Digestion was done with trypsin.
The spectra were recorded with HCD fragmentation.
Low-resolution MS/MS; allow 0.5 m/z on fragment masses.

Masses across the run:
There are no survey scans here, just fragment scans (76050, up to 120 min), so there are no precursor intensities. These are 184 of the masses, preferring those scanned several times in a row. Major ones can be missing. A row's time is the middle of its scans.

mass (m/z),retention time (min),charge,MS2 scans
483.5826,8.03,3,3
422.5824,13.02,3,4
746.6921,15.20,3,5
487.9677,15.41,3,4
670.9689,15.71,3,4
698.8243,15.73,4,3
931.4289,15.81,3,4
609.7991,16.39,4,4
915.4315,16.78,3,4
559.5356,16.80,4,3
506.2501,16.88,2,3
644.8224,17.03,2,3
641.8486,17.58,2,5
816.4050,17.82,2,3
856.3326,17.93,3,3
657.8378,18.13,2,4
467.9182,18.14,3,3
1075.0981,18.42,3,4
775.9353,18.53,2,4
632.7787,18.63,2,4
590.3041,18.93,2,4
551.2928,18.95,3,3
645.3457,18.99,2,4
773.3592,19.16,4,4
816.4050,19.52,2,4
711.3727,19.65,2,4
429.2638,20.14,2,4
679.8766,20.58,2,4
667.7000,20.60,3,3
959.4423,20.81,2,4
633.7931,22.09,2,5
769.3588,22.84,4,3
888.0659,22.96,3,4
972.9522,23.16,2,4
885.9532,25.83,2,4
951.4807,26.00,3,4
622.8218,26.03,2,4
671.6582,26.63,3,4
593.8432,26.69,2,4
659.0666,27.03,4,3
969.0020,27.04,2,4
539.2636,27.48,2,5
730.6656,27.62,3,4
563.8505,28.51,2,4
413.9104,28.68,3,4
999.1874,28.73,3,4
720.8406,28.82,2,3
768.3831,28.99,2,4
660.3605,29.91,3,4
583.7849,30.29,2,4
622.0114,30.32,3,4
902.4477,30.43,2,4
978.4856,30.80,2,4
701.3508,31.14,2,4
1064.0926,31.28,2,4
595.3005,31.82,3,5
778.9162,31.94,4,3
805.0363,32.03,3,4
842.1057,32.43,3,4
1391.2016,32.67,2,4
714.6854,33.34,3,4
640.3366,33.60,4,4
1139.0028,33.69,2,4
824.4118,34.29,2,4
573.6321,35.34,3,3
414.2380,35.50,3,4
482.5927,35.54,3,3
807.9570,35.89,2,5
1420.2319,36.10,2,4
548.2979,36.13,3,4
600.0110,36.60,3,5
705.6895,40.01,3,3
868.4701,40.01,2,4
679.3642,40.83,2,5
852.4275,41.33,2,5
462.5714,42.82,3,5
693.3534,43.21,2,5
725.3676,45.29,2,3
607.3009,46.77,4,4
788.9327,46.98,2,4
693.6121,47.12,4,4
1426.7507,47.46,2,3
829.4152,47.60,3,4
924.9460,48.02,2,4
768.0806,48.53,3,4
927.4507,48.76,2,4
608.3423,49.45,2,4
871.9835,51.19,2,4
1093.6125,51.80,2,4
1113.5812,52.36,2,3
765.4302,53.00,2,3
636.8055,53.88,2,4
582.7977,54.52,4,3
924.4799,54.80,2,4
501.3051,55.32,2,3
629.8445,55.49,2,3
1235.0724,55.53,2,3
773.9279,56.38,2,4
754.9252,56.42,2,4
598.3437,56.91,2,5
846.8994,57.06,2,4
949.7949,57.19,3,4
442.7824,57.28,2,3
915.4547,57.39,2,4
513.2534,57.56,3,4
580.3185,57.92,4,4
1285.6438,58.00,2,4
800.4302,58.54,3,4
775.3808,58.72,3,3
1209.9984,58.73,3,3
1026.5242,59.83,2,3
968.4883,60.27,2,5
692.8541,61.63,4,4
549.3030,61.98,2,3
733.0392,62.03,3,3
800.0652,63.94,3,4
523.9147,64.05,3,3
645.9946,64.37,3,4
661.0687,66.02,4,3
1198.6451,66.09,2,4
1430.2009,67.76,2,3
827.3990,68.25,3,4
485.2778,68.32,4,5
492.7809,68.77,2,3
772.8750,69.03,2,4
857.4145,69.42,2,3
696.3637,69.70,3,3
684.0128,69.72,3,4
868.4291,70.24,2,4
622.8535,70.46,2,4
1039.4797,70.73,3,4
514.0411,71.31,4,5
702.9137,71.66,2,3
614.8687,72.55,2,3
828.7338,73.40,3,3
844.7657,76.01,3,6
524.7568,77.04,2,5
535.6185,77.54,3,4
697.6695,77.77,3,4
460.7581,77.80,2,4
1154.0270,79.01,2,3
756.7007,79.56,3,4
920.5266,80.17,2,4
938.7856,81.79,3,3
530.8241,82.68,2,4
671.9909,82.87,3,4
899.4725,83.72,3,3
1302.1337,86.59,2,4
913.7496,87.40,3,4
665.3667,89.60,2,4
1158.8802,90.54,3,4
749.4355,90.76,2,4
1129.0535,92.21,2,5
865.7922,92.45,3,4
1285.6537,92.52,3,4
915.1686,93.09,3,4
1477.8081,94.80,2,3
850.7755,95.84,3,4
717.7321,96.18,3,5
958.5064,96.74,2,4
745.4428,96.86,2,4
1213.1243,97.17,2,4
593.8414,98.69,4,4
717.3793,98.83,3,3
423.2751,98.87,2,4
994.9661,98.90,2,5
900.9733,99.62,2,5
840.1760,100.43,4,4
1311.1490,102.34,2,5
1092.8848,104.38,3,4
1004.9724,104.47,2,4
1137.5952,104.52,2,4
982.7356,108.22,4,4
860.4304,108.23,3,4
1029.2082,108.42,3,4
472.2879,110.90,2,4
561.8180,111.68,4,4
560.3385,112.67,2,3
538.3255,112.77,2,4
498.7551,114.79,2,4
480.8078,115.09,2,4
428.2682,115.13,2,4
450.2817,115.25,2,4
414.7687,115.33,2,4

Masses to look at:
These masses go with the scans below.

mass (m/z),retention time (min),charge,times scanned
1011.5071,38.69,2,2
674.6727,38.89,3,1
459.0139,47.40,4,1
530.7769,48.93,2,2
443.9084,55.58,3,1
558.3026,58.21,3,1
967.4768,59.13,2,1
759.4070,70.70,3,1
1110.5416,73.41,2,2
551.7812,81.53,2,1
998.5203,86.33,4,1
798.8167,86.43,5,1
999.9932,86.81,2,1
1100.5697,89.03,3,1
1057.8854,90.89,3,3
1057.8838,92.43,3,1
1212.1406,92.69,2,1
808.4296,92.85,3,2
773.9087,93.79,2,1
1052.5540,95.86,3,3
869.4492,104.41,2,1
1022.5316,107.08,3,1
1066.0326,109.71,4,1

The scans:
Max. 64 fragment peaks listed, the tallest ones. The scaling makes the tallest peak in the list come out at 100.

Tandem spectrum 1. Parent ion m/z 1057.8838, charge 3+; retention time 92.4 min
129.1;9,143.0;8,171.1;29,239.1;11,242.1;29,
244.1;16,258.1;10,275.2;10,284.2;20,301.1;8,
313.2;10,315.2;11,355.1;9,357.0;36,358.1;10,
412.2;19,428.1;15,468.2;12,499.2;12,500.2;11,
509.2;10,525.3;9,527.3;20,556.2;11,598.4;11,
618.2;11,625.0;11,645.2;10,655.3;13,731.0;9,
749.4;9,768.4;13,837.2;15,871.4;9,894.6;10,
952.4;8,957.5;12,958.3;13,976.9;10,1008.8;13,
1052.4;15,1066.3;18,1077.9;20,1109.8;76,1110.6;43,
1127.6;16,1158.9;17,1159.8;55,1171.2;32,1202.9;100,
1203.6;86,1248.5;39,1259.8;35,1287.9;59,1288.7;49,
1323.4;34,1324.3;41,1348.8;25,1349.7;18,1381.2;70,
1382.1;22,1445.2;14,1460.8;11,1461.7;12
Proposed peptide: VALQDAGLSVSDIDDVILVGGQTRMPM(+15.99)VQK (high) / VALQDAGLSVSDIDDVILVGGQTRM(+15.99)PMVQK (very low)
The doubt is over which residue is modified.
Fragment ions for the first candidate:
ion	m/z
y1-H2O	129.1
b2	171.1
y2-NH3	258.1
y2	275.2
b3	284.2
b4	412.2
b5-H2O	509.2
b5	527.3
b6	598.4
y5	618.2
y11++	625.0
b7	655.3
y13++	731.0
y6	749.4
b8	768.4
y15++	837.2
y16++	894.6
y17++	952.4
y18++	1008.8
y19++	1066.3
y20++	1109.8
y21++	1158.9
y22++	1202.9
y11	1248.5
y24++	1287.9
y25++	1323.4
y26++	1381.2
y27++	1445.2
y13	1460.8
y13 isotope	1461.7

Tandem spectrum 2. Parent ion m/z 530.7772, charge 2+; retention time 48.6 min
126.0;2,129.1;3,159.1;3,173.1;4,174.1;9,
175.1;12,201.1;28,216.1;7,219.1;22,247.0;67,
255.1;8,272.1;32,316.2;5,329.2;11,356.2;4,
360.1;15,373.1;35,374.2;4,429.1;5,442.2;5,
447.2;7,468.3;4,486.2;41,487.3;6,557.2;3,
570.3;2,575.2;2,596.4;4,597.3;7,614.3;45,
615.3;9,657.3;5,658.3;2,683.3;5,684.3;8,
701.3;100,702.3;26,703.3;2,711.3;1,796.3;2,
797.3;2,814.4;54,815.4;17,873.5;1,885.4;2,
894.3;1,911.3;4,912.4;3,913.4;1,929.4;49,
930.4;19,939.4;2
Proposed peptide: MDLSQLTPR (very high)
Fragment ions:
ion	m/z
y1	175.1
a2	219.1
b2	247.0
y2-NH3	255.1
y2	272.1
y3-NH3	356.2
b3	360.1
y3	373.1
y3 isotope	374.2
b4-H2O	429.1
b4	447.2
y4-H2O	468.3
y4	486.2
y4 isotope	487.3
b5-H2O	557.2
b5	575.2
y5-H2O	596.4
y5-NH3	597.3
y5	614.3
y5 isotope	615.3
y6-H2O	683.3
y6-NH3	684.3
y6	701.3
y6 isotope	702.3
y7-H2O	796.3
y7-NH3	797.3
y7	814.4
y7 isotope	815.4
y8	929.4
y8 isotope	930.4

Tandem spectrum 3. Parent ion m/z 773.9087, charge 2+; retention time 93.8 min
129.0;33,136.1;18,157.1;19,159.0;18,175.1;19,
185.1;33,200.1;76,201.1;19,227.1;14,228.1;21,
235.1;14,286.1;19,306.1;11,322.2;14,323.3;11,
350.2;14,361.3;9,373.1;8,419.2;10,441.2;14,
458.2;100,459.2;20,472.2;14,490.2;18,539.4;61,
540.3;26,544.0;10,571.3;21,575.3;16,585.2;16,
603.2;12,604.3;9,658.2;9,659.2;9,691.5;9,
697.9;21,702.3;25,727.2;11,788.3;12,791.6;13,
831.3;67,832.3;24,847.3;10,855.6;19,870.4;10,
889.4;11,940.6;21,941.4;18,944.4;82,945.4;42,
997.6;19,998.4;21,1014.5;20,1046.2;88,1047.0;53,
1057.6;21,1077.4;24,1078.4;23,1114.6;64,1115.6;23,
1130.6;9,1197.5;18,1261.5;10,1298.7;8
Proposed peptide: LATM(+15.99)GLIEMIPWR (very high)
Fragment ions:
ion	m/z
a2	157.1
immonium W	159.0
y1	175.1
b2	185.1
b3	286.1
y2	361.3
y3-NH3	441.2
y3	458.2
y3 isotope	459.2
b5-H2O	472.2
b5	490.2
y4	571.3
b6-H2O	585.2
b6	603.2
y5	702.3
y6	831.3
y6 isotope	832.3
y7	944.4
y7 isotope	945.4
y8	1057.6
y9	1114.6
y9 isotope	1115.6
y10	1261.5

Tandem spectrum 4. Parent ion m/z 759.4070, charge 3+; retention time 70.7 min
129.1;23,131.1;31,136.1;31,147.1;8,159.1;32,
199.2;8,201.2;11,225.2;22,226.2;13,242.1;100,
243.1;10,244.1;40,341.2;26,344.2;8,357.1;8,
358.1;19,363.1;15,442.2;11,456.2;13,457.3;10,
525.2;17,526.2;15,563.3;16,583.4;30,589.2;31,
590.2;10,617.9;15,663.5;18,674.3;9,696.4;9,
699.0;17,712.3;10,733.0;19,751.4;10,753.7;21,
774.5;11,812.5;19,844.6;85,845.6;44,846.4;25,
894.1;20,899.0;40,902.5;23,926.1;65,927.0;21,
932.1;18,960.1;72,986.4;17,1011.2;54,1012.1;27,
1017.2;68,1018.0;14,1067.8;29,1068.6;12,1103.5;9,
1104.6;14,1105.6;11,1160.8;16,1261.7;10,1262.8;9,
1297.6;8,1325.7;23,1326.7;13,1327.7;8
Proposed peptide: AFRDYLRQDIGEILIDNPK (very high)
Fragment ions:
ion	m/z
y1-H2O	129.1
immonium Y	136.1
y1	147.1
b2-H2O	201.2
y2	244.1
b3-H2O	357.1
y3	358.1
y4-NH3	456.2
b9++	583.4
b12++	733.0
parent-H2O+++	753.7
y7 or y14++	812.5
b15++	902.5
b16++	960.1
b17++	1017.2
y18++	1103.5

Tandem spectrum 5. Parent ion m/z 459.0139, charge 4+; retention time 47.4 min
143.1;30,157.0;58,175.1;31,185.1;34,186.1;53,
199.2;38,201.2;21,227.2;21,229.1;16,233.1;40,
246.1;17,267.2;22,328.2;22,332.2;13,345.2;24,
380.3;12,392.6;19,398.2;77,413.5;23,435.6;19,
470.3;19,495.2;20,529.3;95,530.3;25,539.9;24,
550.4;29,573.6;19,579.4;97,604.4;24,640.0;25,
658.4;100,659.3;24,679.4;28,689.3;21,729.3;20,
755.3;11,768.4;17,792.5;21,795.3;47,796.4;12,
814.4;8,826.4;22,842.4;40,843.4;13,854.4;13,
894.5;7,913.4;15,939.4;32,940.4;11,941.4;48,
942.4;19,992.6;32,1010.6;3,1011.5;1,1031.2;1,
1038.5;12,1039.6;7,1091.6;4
Proposed peptide: (+42.01)-PSLSKEAALVHEALVAR (high)
Fragment ions:
ion	m/z
y1-H2O	157.0
y1	175.1
a2	199.2
b2	227.2
y2-NH3	229.1
y2	246.1
y3-NH3	328.2
y3	345.2
b11+++	392.6
y7++	398.2
b12+++	435.6
b9++	470.3
y9-H2O++	495.2
y5	529.3
y5 isotope	530.3
y10++	539.9
b11-H2O++	579.4
y12++	640.0
y6	658.4
y6 isotope	659.3
b13-H2O++	679.4
b7	755.3
y7	795.3
y7 isotope	796.4
b8	826.4
y8	894.5
b9	939.4
b9 isotope	940.4
a10	1010.6
b10	1038.5
b10 isotope	1039.6

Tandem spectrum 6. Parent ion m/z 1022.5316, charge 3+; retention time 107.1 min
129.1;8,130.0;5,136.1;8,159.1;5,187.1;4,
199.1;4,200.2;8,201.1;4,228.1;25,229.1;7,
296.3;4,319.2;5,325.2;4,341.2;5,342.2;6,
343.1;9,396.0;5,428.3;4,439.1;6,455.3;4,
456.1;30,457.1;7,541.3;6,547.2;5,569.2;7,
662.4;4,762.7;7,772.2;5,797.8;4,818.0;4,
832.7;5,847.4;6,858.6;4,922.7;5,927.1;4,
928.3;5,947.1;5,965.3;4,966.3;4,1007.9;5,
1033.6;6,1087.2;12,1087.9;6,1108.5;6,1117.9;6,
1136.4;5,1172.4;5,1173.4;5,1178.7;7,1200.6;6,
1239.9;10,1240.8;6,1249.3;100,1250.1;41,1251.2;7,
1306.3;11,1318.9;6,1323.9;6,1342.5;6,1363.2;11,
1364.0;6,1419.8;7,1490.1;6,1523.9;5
Proposed peptide: INLDIPGAVAQALREDLGGTVDANN(+0.98)DITAK (moderate) / INLDIPGAVAQALREDLGGTVDAN(+0.98)NDITAK (very low)
The doubt is over which residue is modified.
Fragment ions for the first candidate:
ion	m/z
y1-H2O	129.1
b2	228.1
y3	319.2
b3	341.2
b4-NH3	439.1
b4	456.1
b4 isotope	457.1
y5	547.2
b5	569.2
y6	662.4
y8	847.4
y21++	1087.2
y24++	1200.6
y25-H2O++	1239.9
y25++	1249.3
y27++	1363.2
y28++	1419.8

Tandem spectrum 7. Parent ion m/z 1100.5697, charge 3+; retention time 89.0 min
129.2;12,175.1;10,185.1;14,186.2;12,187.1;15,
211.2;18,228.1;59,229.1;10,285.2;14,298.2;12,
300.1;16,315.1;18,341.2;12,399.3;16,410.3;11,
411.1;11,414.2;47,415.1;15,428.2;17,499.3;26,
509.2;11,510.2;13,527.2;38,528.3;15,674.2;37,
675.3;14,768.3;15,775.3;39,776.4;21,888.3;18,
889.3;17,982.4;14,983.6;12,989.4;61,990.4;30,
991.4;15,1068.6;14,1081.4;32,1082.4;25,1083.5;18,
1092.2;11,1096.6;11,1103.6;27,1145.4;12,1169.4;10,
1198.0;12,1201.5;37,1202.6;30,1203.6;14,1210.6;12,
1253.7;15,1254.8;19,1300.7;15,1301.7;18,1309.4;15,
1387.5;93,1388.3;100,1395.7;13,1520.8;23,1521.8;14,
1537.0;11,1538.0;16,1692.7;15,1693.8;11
Proposed peptide: VQGEIPENADLKTLVGN(+0.98)GYVVITITPSEGER (low)
Fragment ions:
ion	m/z
y1	175.1
b2	228.1
b3	285.2
b4	414.2
b4 isotope	415.1
a5	499.3
b5-H2O	509.2
b5-NH3	510.2
b5	527.2
b5 isotope	528.3
y6	674.2
y6 isotope	675.3
y7	775.3
y7 isotope	776.4
y8	888.3
y9	989.4
y9 isotope	990.4
b23-NH3++ or b23-H2O++	1198.0
y11	1201.5
y11 isotope	1202.6
y12	1300.7
y26++	1387.5
b13	1395.7
y14	1520.8
y14 isotope	1521.8
y29++	1537.0
y16	1692.7
y16 isotope	1693.8

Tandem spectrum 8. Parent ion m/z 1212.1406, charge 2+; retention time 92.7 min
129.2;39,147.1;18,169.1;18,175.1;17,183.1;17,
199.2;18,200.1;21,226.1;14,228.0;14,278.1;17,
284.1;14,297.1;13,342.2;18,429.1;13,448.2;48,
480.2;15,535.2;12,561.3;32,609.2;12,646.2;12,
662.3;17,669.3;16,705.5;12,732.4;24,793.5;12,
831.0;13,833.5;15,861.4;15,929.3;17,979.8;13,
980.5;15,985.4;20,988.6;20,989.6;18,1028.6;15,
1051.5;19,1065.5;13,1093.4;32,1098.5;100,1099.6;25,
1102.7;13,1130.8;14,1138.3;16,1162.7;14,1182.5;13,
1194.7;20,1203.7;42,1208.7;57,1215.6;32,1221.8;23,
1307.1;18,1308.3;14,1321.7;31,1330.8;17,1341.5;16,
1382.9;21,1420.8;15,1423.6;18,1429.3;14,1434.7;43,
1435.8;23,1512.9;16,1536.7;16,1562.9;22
Proposed peptide: YTNRGLQFLDLIQEGNIGLMK (very high)
Fragment ions:
ion	m/z
y1-H2O	129.2
y1	147.1
y2	278.1
y4	448.2
b4	535.2
y5	561.3
b6	705.5
y7	732.4
b7	833.5
y8	861.4
b8	980.5
b17++	988.6
a9	1065.5
b9	1093.4
y10	1102.7
b10	1208.7
y11	1215.6
b11	1321.7
y12	1330.8
b12	1434.7
b12 isotope	1435.8
b13	1562.9

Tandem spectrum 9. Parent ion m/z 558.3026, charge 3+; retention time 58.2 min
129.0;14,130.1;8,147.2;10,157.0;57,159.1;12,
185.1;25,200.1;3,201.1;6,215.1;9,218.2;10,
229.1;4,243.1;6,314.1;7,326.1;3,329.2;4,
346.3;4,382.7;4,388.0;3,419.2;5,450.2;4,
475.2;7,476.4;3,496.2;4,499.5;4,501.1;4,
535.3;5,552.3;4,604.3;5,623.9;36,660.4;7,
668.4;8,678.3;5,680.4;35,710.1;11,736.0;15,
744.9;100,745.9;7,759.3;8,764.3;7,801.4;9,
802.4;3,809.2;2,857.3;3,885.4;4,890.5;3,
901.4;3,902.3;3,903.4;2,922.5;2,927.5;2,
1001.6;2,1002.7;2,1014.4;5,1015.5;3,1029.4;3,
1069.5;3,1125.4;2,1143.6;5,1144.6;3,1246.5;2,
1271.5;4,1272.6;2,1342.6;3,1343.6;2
Proposed peptide: ALELPRELFEEQAK (very high)
Fragment ions:
ion	m/z
y1-H2O	129.0
y1	147.2
a2	157.0
b2	185.1
y2-NH3	201.1
y2	218.2
b3	314.1
y3-NH3	329.2
y3	346.3
y4	475.2
b9++	535.3
y5	604.3
y10++	623.9
b6 or y11++	680.4
y12-H2O++	736.0
y12++	744.9
y13++	801.4
b8	922.5
b9	1069.5
y10	1246.5

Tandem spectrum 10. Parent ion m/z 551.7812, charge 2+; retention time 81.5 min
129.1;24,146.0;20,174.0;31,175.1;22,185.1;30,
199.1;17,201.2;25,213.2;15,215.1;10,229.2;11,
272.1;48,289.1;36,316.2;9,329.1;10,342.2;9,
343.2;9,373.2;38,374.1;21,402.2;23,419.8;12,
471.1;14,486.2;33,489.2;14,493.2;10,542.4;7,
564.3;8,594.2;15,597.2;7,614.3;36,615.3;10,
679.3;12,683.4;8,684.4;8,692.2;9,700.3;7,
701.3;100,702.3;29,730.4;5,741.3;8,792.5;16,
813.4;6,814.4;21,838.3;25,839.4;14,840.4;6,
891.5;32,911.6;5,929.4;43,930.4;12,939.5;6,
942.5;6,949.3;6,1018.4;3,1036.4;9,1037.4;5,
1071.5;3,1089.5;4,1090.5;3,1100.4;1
Relative to scan 2, this peptide measures about 42.01 Da heavier. Shared peaks include that scan's y1, y2, y3, y4, y5, y6 and y8. Shifted by that mass: that scan's b2 to 289.1, b3 to 402.2, b4 to 489.2.
Proposed peptide: (+42.01)-MDLSQLTPR (very high)
Fragment ions:
ion	m/z
a1	146.0
b1	174.0
y1	175.1
y2	272.1
b2	289.1
y3	373.2
b3	402.2
b4-H2O	471.1
y4	486.2
b4	489.2
y5-NH3	597.2
y5	614.3
y5 isotope	615.3
y6-H2O	683.4
y6-NH3	684.4
y6	701.3
y6 isotope	702.3
b6	730.4
b7-H2O	813.4
y7 or b7-NH3	814.4
y8	929.4
y8 isotope	930.4

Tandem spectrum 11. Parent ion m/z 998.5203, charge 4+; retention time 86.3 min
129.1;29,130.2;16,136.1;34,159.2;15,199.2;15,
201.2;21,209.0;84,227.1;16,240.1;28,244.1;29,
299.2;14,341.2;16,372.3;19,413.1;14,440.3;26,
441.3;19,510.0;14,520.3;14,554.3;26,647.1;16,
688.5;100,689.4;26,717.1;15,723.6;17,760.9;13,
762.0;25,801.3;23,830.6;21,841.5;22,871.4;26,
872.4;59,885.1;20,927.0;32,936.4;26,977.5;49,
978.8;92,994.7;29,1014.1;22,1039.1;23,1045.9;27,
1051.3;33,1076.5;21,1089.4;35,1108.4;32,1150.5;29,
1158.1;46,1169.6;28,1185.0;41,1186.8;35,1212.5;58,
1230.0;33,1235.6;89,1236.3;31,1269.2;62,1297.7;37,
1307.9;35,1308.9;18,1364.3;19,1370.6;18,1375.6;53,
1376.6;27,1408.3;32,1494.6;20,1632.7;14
Proposed peptide: KEIIQDVTLHDLDVANARPQGGQDILSMMGQLMKPK at M+1 (moderate) / KEIIQDVTLHDLDVAN(+0.98)ARPQGGQDILSMMGQLMKPK (very low)
A deamidated peptide is hard to tell from a heavier isotope of the unmodified one.
Fragment ions for the first candidate:
ion	m/z
y1-H2O	129.1
y2-NH3	227.1
b2-H2O	240.1
y2	244.1
y3	372.3
b11++	647.1
b13++	760.9
y7	801.3
b24+++	872.4
y10	1150.5
b21++	1158.1
y32+++	1169.6
y23++	1235.6
b24++	1307.9
b25++	1364.3
y30++	1632.7

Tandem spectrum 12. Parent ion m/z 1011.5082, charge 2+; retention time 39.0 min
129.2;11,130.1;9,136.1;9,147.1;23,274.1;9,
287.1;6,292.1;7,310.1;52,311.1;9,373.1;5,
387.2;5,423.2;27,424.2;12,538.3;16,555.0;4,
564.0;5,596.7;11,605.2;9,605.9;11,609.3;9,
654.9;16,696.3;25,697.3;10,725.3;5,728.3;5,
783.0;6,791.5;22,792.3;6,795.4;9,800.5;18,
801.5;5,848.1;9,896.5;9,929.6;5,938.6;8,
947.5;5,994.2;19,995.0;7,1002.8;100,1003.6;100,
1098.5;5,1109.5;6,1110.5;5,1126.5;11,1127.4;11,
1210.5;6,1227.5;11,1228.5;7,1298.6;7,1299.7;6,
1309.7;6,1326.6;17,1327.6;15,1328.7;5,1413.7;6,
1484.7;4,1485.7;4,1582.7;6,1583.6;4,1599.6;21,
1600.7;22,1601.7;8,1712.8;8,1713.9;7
Proposed peptide: QWQERGNNLTVSADLYK (very high)
Fragment ions:
ion	m/z
y1-H2O	129.2
immonium Y	136.1
y1	147.1
a2	287.1
y2-H2O	292.1
y2	310.1
y3	423.2
y4	538.3
y5	609.3
b11-H2O++	654.9
y6	696.3
y6 isotope	697.3
b5	728.3
b14-H2O++	791.5
y7	795.4
b14++	800.5
y8	896.5
b16++ or y16-H2O++	938.6
y16++	947.5
parent-H2O++	1002.8
a9	1098.5
b9-NH3	1109.5
b9-NH3 isotope	1110.5
b9	1126.5
b10-NH3	1210.5
b10	1227.5
b10 isotope	1228.5
a11	1298.6
b11-NH3	1309.7
b11	1326.6
b11 isotope	1327.6
b12	1413.7
b13	1484.7
b13 isotope	1485.7
b14-NH3	1582.7
b14-NH3 isotope	1583.6
b14	1599.6
b14 isotope	1600.7
b15	1712.8
b15 isotope	1713.9

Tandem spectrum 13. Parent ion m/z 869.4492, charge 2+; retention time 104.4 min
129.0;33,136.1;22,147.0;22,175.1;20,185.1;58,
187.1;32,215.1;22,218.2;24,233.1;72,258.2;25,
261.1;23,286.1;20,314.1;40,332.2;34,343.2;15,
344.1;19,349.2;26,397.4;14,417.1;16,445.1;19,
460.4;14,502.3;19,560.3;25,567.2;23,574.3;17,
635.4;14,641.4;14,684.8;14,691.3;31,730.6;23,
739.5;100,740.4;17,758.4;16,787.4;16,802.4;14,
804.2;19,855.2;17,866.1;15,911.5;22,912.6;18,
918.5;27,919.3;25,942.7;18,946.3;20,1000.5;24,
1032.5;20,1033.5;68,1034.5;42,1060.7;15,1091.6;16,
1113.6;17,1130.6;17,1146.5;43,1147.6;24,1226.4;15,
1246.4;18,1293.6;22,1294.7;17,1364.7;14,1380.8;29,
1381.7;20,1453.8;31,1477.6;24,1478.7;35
Proposed peptide: FLPSFIDNIDNLMAK (very high)
Fragment ions:
ion	m/z
y1-H2O	129.0
y1	147.0
y2	218.2
a2	233.1
b2	261.1
y3	349.2
b4	445.1
b5-H2O	574.3
y6	691.3
y13++	739.5
b7-H2O	802.4
y8	918.5
y9	1033.5
y9 isotope	1034.5
y10	1146.5
y10 isotope	1147.6
y11	1293.6
y11 isotope	1294.7
y12	1380.8
y12 isotope	1381.7
y13	1477.6

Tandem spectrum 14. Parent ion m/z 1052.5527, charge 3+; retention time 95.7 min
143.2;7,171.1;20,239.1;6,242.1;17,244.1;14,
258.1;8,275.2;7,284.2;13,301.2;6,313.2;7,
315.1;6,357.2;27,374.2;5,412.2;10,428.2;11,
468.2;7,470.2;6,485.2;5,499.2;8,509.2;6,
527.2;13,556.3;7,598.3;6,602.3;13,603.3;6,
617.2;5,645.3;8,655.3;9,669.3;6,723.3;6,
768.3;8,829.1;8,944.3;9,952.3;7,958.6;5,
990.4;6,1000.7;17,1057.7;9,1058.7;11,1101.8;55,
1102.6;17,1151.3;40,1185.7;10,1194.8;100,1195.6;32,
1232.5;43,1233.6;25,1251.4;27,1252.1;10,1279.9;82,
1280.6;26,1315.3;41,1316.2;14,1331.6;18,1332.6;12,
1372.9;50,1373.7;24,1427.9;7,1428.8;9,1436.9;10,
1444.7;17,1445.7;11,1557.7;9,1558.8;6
Compared with scan 1, the neutral mass is about 15.99 Da lighter. The peaks in common include scan 1's b2, b3, b4, b5, b6, b7, b8 and y2. Moved by the same mass, divided by the ion's charge: scan 1's y5 to 602.3, y11 to 1232.5, y13 to 1444.7, y13++ to 723.3, y15++ to 829.1.
Proposed peptide: VALQDAGLSVSDIDDVILVGGQTRMPMVQK (very high)
Fragment ions:
ion	m/z
b2	171.1
y2-NH3	258.1
y2	275.2
b3	284.2
y3-NH3	357.2
y3	374.2
b4	412.2
b9++	428.2
a5	499.2
b5-H2O	509.2
b5	527.2
b6	598.3
y5	602.3
y5 isotope	603.3
b7	655.3
y13++	723.3
b8	768.3
y15++	829.1
y17++	944.3
y18++	1000.7
y20++	1101.8
y21++	1151.3
y22-H2O++	1185.7
y22++	1194.8
y11	1232.5
y11 isotope	1233.6
y23++	1251.4
y24++	1279.9
y25++	1315.3
y12	1331.6
y12 isotope	1332.6
y26++	1372.9
y27++	1436.9
y13	1444.7
y13 isotope	1445.7
y14	1557.7
y14 isotope	1558.8

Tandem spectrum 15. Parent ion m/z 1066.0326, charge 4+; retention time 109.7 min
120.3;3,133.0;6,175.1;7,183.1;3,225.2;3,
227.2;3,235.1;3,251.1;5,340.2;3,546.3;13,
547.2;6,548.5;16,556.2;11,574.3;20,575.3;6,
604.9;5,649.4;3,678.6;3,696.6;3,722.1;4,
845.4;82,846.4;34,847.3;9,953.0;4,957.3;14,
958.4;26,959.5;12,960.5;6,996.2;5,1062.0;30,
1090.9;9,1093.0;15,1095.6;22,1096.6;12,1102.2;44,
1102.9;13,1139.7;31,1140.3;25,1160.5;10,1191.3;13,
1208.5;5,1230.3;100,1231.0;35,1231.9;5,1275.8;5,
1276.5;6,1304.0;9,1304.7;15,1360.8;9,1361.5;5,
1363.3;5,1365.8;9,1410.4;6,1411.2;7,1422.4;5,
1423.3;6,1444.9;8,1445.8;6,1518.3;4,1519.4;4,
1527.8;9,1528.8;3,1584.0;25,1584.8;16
Proposed peptide: FTTSHPIEFTDDIIEVYRDTPELVSFLHLPVQSGSDR (high)
Fragment ions:
ion	m/z
y1	175.1
a5	546.3
y10++	548.5
b5-H2O	556.2
b5	574.3
b5 isotope	575.3
y11++	604.9
y6	649.4
y12++	678.6
b12++	696.6
y13++	722.1
y8	845.4
y8 isotope	846.4
y9	958.4
y9 isotope	959.5
y10	1095.6
y10 isotope	1096.6
b28+++	1102.2
b29+++	1139.7
b20++	1191.3
y32+++	1230.3
b21-H2O++ or b21-NH3++	1231.0
y33+++	1275.8
b11	1276.5
b22++	1304.0
b23++	1360.8
b24++	1410.4
b25-H2O++	1444.9
b26-H2O++	1518.3
b27++	1584.0

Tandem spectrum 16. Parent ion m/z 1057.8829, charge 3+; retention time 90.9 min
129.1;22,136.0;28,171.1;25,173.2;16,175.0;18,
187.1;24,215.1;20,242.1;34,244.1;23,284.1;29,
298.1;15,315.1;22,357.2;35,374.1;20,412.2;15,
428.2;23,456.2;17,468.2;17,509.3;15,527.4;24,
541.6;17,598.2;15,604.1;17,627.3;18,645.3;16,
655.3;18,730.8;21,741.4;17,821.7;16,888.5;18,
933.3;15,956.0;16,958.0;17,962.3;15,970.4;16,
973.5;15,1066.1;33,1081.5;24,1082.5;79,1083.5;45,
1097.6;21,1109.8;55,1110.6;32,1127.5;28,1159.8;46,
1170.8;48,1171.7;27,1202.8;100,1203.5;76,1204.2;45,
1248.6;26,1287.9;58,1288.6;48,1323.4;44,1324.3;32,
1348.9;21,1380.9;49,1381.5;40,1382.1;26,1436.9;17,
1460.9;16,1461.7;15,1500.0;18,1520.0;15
The same precursor as scan 1, but 2 min earlier. Recurring here: that scan's y13, y13++, y19++, y20++, y22++, y24++, y25++ and y26++.
Proposed peptide: VALQDAGLSVSDIDDVILVGGQTRMPM(+15.99)VQK (low) / VALQDAGLSVSDIDDVILVGGQTRM(+15.99)PMVQK (very low)
The doubt is over which residue is modified.
Fragment ions for the first candidate:
ion	m/z
y1-H2O	129.1
b2	171.1
b3	284.1
y3-NH3	357.2
y3	374.1
b4	412.2
b5-H2O	509.3
b5	527.4
b6	598.2
a7	627.3
b7	655.3
y13++	730.8
b15-H2O++	741.4
y7-NH3	888.5
b19++	962.3
y19++	1066.1
y20++	1109.8
y22++	1202.8
y11	1248.6
y24++	1287.9
y25++	1323.4
y26++	1380.9
y13	1460.9

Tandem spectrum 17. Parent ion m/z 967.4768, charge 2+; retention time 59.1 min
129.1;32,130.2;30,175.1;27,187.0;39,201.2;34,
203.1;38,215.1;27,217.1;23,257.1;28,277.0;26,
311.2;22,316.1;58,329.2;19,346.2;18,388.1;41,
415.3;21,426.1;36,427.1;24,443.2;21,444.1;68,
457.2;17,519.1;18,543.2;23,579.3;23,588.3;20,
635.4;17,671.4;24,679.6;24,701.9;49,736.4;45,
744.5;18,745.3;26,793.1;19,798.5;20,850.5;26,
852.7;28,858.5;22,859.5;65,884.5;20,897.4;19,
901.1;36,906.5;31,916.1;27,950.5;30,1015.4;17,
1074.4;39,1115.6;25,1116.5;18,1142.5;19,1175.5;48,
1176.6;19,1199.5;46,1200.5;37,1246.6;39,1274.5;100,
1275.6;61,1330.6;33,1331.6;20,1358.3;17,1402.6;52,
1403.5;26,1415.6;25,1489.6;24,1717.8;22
Proposed peptide: MAGQMGNERVTVQSLDVV (very high)
Fragment ions:
ion	m/z
a2	175.1
b2	203.1
y2	217.1
b4	388.1
b5	519.1
b11++	588.3
b13++	701.9
b14++	745.3
b16++	859.5
b10	1074.4
y10	1115.6
y10 isotope	1116.5
b11	1175.5
b11 isotope	1176.6
b12	1274.5
b12 isotope	1275.6
b13	1402.6
b13 isotope	1403.5
y13	1415.6
b14	1489.6
b16	1717.8

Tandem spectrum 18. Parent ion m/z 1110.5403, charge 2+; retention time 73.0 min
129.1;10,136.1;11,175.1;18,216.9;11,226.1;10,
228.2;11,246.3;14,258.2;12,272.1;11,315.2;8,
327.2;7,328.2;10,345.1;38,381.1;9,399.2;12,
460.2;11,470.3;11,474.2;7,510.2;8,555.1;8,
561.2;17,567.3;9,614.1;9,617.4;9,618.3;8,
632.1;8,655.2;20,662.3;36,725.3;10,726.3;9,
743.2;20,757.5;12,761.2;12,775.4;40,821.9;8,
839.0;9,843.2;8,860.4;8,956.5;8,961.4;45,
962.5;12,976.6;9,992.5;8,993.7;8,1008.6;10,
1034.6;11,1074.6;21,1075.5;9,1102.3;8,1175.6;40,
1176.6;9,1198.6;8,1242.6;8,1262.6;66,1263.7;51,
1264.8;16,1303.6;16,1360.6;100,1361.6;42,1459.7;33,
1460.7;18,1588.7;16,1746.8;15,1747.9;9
Proposed peptide: SEQEGTEVGQTLWLTTDVAR (very high)
Fragment ions:
ion	m/z
y1	175.1
b2	216.9
y2	246.3
y3-NH3 or b3-NH3	328.2
y3 or b3	345.1
y4	460.2
b4	474.2
y5	561.2
b6-H2O	614.1
b6	632.1
y6	662.3
b7-H2O	743.2
y7-H2O	757.5
b7	761.2
y7	775.4
b8-NH3	843.2
b8	860.4
y8	961.4
y8 isotope	962.5
y9	1074.6
y9 isotope	1075.5
parent-NH3++	1102.3
y10	1175.6
y10 isotope	1176.6
y11	1303.6
y12	1360.6
y12 isotope	1361.6
y13	1459.7
y13 isotope	1460.7
y14	1588.7
y16	1746.8
y16 isotope	1747.9

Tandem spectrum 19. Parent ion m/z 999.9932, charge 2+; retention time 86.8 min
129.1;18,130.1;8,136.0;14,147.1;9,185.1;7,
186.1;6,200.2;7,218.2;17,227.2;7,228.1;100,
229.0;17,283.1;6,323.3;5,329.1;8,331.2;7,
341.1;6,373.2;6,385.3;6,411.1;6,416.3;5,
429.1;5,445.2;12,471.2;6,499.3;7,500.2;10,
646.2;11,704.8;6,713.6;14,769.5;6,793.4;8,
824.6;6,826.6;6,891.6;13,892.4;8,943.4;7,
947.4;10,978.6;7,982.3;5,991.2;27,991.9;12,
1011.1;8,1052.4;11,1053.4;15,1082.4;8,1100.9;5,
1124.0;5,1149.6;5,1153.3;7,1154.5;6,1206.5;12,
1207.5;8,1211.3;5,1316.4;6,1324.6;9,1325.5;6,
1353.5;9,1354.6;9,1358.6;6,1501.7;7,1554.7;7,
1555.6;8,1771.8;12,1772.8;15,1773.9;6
Proposed peptide: (+43.01)-AITGIFFGSDTGNTENIAK (high)
Fragment ions:
ion	m/z
y1-H2O	129.1
y1	147.1
y2	218.2
b2	228.1
b3	329.1
y3	331.2
y4	445.2
a5	471.2
b5	499.3
b6	646.2
b7	793.4
y9	947.4
parent-H2O++	991.2
parent-NH3++	991.9
b10	1052.4
y11	1149.6
y12	1206.5
y12 isotope	1207.5
b13	1324.6
b13 isotope	1325.5
y13	1353.5
y13 isotope	1354.6
b15	1554.7
b15 isotope	1555.6
y17	1771.8
y17 isotope	1772.8

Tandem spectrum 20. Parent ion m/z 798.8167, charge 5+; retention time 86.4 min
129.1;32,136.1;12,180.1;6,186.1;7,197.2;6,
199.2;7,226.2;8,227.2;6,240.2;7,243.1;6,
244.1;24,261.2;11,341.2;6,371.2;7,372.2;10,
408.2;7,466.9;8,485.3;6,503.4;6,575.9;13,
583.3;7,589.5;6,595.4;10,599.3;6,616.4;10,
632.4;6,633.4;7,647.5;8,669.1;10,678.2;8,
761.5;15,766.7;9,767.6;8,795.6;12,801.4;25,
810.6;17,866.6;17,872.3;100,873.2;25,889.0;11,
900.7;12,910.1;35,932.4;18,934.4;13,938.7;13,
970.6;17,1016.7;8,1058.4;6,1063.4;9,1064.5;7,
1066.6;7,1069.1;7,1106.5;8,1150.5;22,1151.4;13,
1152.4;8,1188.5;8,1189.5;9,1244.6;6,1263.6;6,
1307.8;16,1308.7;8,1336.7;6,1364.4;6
Proposed peptide: KEIIQDVTLHDLDVANARPQGGQDILSMMGQLMKPK (very high)
Fragment ions:
ion	m/z
y1-H2O	129.1
b3++	186.1
y2-H2O	226.2
b2-H2O	240.2
y2	244.1
b3	371.2
y3	372.2
y8++	466.9
y4-H2O	485.3
y4	503.4
y10++	575.9
b10++	589.5
b5-NH3	595.4
y5-NH3	599.3
y5	616.4
y11++	632.4
y7	801.4
b14++ or y14++	810.6
b24+++	872.3
b25+++	910.1
y8	932.4
b17++ or y26+++	938.7
b18++	1016.7
y9	1063.4
y9 isotope	1064.5
y10	1150.5
y10 isotope	1151.4
y11	1263.6
b24++	1307.8
b25++	1364.4

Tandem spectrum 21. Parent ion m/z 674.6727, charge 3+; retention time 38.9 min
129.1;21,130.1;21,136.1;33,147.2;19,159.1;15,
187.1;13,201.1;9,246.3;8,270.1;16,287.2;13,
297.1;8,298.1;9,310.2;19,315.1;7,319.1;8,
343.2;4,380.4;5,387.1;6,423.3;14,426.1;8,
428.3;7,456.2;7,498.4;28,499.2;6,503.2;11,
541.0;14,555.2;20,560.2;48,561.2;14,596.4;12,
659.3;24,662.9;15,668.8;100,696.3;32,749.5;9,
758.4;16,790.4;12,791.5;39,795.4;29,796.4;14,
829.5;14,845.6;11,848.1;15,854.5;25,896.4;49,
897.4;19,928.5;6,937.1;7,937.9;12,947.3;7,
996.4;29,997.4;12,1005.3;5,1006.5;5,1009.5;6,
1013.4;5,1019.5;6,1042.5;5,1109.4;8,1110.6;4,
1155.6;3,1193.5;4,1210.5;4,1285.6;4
The same neutral mass as scan 12, at another charge and at about the same time. Shared peaks include scan 12's y1, y2, y3, y6, y7 and y8.
Proposed peptide: QWQERGNNLTVSADLYK (very high)
Fragment ions:
ion	m/z
y1-H2O	129.1
immonium Y	136.1
y1	147.2
immonium W	159.1
b2-H2O	297.1
b2-NH3	298.1
y2	310.2
b2	315.1
y3	423.3
b3-NH3	426.1
b8-H2O++	498.4
parent-H2O+++	668.8
y6	696.3
y14++	790.4
b14-H2O++	791.5
y7	795.4
y7 isotope	796.4
y15-H2O++	845.6
b15-H2O++	848.1
y15++	854.5
y8	896.4
y8 isotope	897.4
b8-NH3	996.4
b8-NH3 isotope	997.4
y9	1009.5
b8	1013.4
b10-NH3	1210.5

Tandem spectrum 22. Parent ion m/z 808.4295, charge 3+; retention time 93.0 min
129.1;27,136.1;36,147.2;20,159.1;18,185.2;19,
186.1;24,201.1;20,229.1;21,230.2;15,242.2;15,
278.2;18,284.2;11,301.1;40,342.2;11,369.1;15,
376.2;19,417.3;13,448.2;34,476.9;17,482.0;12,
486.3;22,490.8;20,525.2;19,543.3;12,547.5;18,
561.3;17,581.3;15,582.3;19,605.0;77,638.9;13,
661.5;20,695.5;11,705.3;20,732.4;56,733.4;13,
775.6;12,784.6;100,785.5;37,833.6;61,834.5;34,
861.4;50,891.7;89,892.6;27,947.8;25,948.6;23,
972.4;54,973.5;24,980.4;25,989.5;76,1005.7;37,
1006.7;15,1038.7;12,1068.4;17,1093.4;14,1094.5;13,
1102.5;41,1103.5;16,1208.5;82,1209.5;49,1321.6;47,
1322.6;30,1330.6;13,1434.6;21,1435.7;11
The same neutral mass as scan 8, at another charge and at about the same time. Recurring here: scan 8's y1, y2, y4, y5, y7, y8, y10 and y12.
Proposed peptide: YTNRGLQFLDLIQEGNIGLMK (very high)
Fragment ions:
ion	m/z
y1-H2O	129.1
immonium Y	136.1
y1	147.2
y2	278.2
b7++	417.3
y4	448.2
b8++	490.8
b9++	547.5
y5	561.3
b10++	605.0
b11++	661.5
b6	705.3
y7	732.4
y7 isotope	733.4
y8	861.4
y9-NH3	972.4
y9-NH3 isotope	973.5
b8	980.4
y9	989.5
b9	1093.4
y10	1102.5
y10 isotope	1103.5
b10	1208.5
b10 isotope	1209.5
b11	1321.6
b11 isotope	1322.6
y12	1330.6
b12	1434.6
b12 isotope	1435.7

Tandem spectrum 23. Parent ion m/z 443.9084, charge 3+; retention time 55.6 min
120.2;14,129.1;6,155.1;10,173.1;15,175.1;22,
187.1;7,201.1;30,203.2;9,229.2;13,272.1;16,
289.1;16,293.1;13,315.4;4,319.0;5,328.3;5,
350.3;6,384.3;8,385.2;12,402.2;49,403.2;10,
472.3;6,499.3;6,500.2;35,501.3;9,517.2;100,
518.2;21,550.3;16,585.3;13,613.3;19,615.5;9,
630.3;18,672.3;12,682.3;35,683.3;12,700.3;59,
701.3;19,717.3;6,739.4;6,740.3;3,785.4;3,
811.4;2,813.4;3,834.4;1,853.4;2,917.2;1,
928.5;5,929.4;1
Proposed peptide: DLRDLSIDLNR (very high)
Fragment ions:
ion	m/z
y1	175.1
a2	201.1
b2	229.2
y2-NH3	272.1
y2	289.1
y3-H2O	384.3
b3	385.2
y3	402.2
y3 isotope	403.2
a4	472.3
y4-H2O	499.3
b4	500.2
b4 isotope	501.3
y4	517.2
y4 isotope	518.2
b5	613.3
y5	630.3
b6-H2O	682.3
b6-H2O isotope	683.3
b6	700.3
b6 isotope	701.3
y6	717.3
b7	813.4
b8	928.5
b8 isotope	929.4

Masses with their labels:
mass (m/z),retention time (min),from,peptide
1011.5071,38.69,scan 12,QWQERGNNLTVSADLYK
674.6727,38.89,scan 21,QWQERGNNLTVSADLYK
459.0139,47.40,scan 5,(+42.01)-PSLSKEAALVHEALVAR
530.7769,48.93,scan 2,MDLSQLTPR
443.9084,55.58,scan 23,DLRDLSIDLNR
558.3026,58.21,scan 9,ALELPRELFEEQAK
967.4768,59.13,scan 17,MAGQMGNERVTVQSLDVV
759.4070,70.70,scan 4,AFRDYLRQDIGEILIDNPK
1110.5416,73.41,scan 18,SEQEGTEVGQTLWLTTDVAR
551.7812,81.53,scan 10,(+42.01)-MDLSQLTPR
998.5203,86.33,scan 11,KEIIQDVTLHDLDVANARPQGGQDILSMMGQLMKPK at M+1 (uncertain)
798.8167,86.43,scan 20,KEIIQDVTLHDLDVANARPQGGQDILSMMGQLMKPK
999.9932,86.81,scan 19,(+43.01)-AITGIFFGSDTGNTENIAK
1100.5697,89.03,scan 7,VQGEIPENADLKTLVGN(+0.98)GYVVITITPSEGER (uncertain)
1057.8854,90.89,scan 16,VALQDAGLSVSDIDDVILVGGQTRMPM(+15.99)VQK (site uncertain)
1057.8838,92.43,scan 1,VALQDAGLSVSDIDDVILVGGQTRMPM(+15.99)VQK (site uncertain)
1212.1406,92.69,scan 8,YTNRGLQFLDLIQEGNIGLMK
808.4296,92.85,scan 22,YTNRGLQFLDLIQEGNIGLMK
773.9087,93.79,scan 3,LATM(+15.99)GLIEMIPWR
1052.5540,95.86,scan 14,VALQDAGLSVSDIDDVILVGGQTRMPMVQK
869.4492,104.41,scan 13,FLPSFIDNIDNLMAK
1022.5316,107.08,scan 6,INLDIPGAVAQALREDLGGTVDANN(+0.98)DITAK (site uncertain)
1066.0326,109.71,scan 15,FTTSHPIEFTDDIIEVYRDTPELVSFLHLPVQSGSDR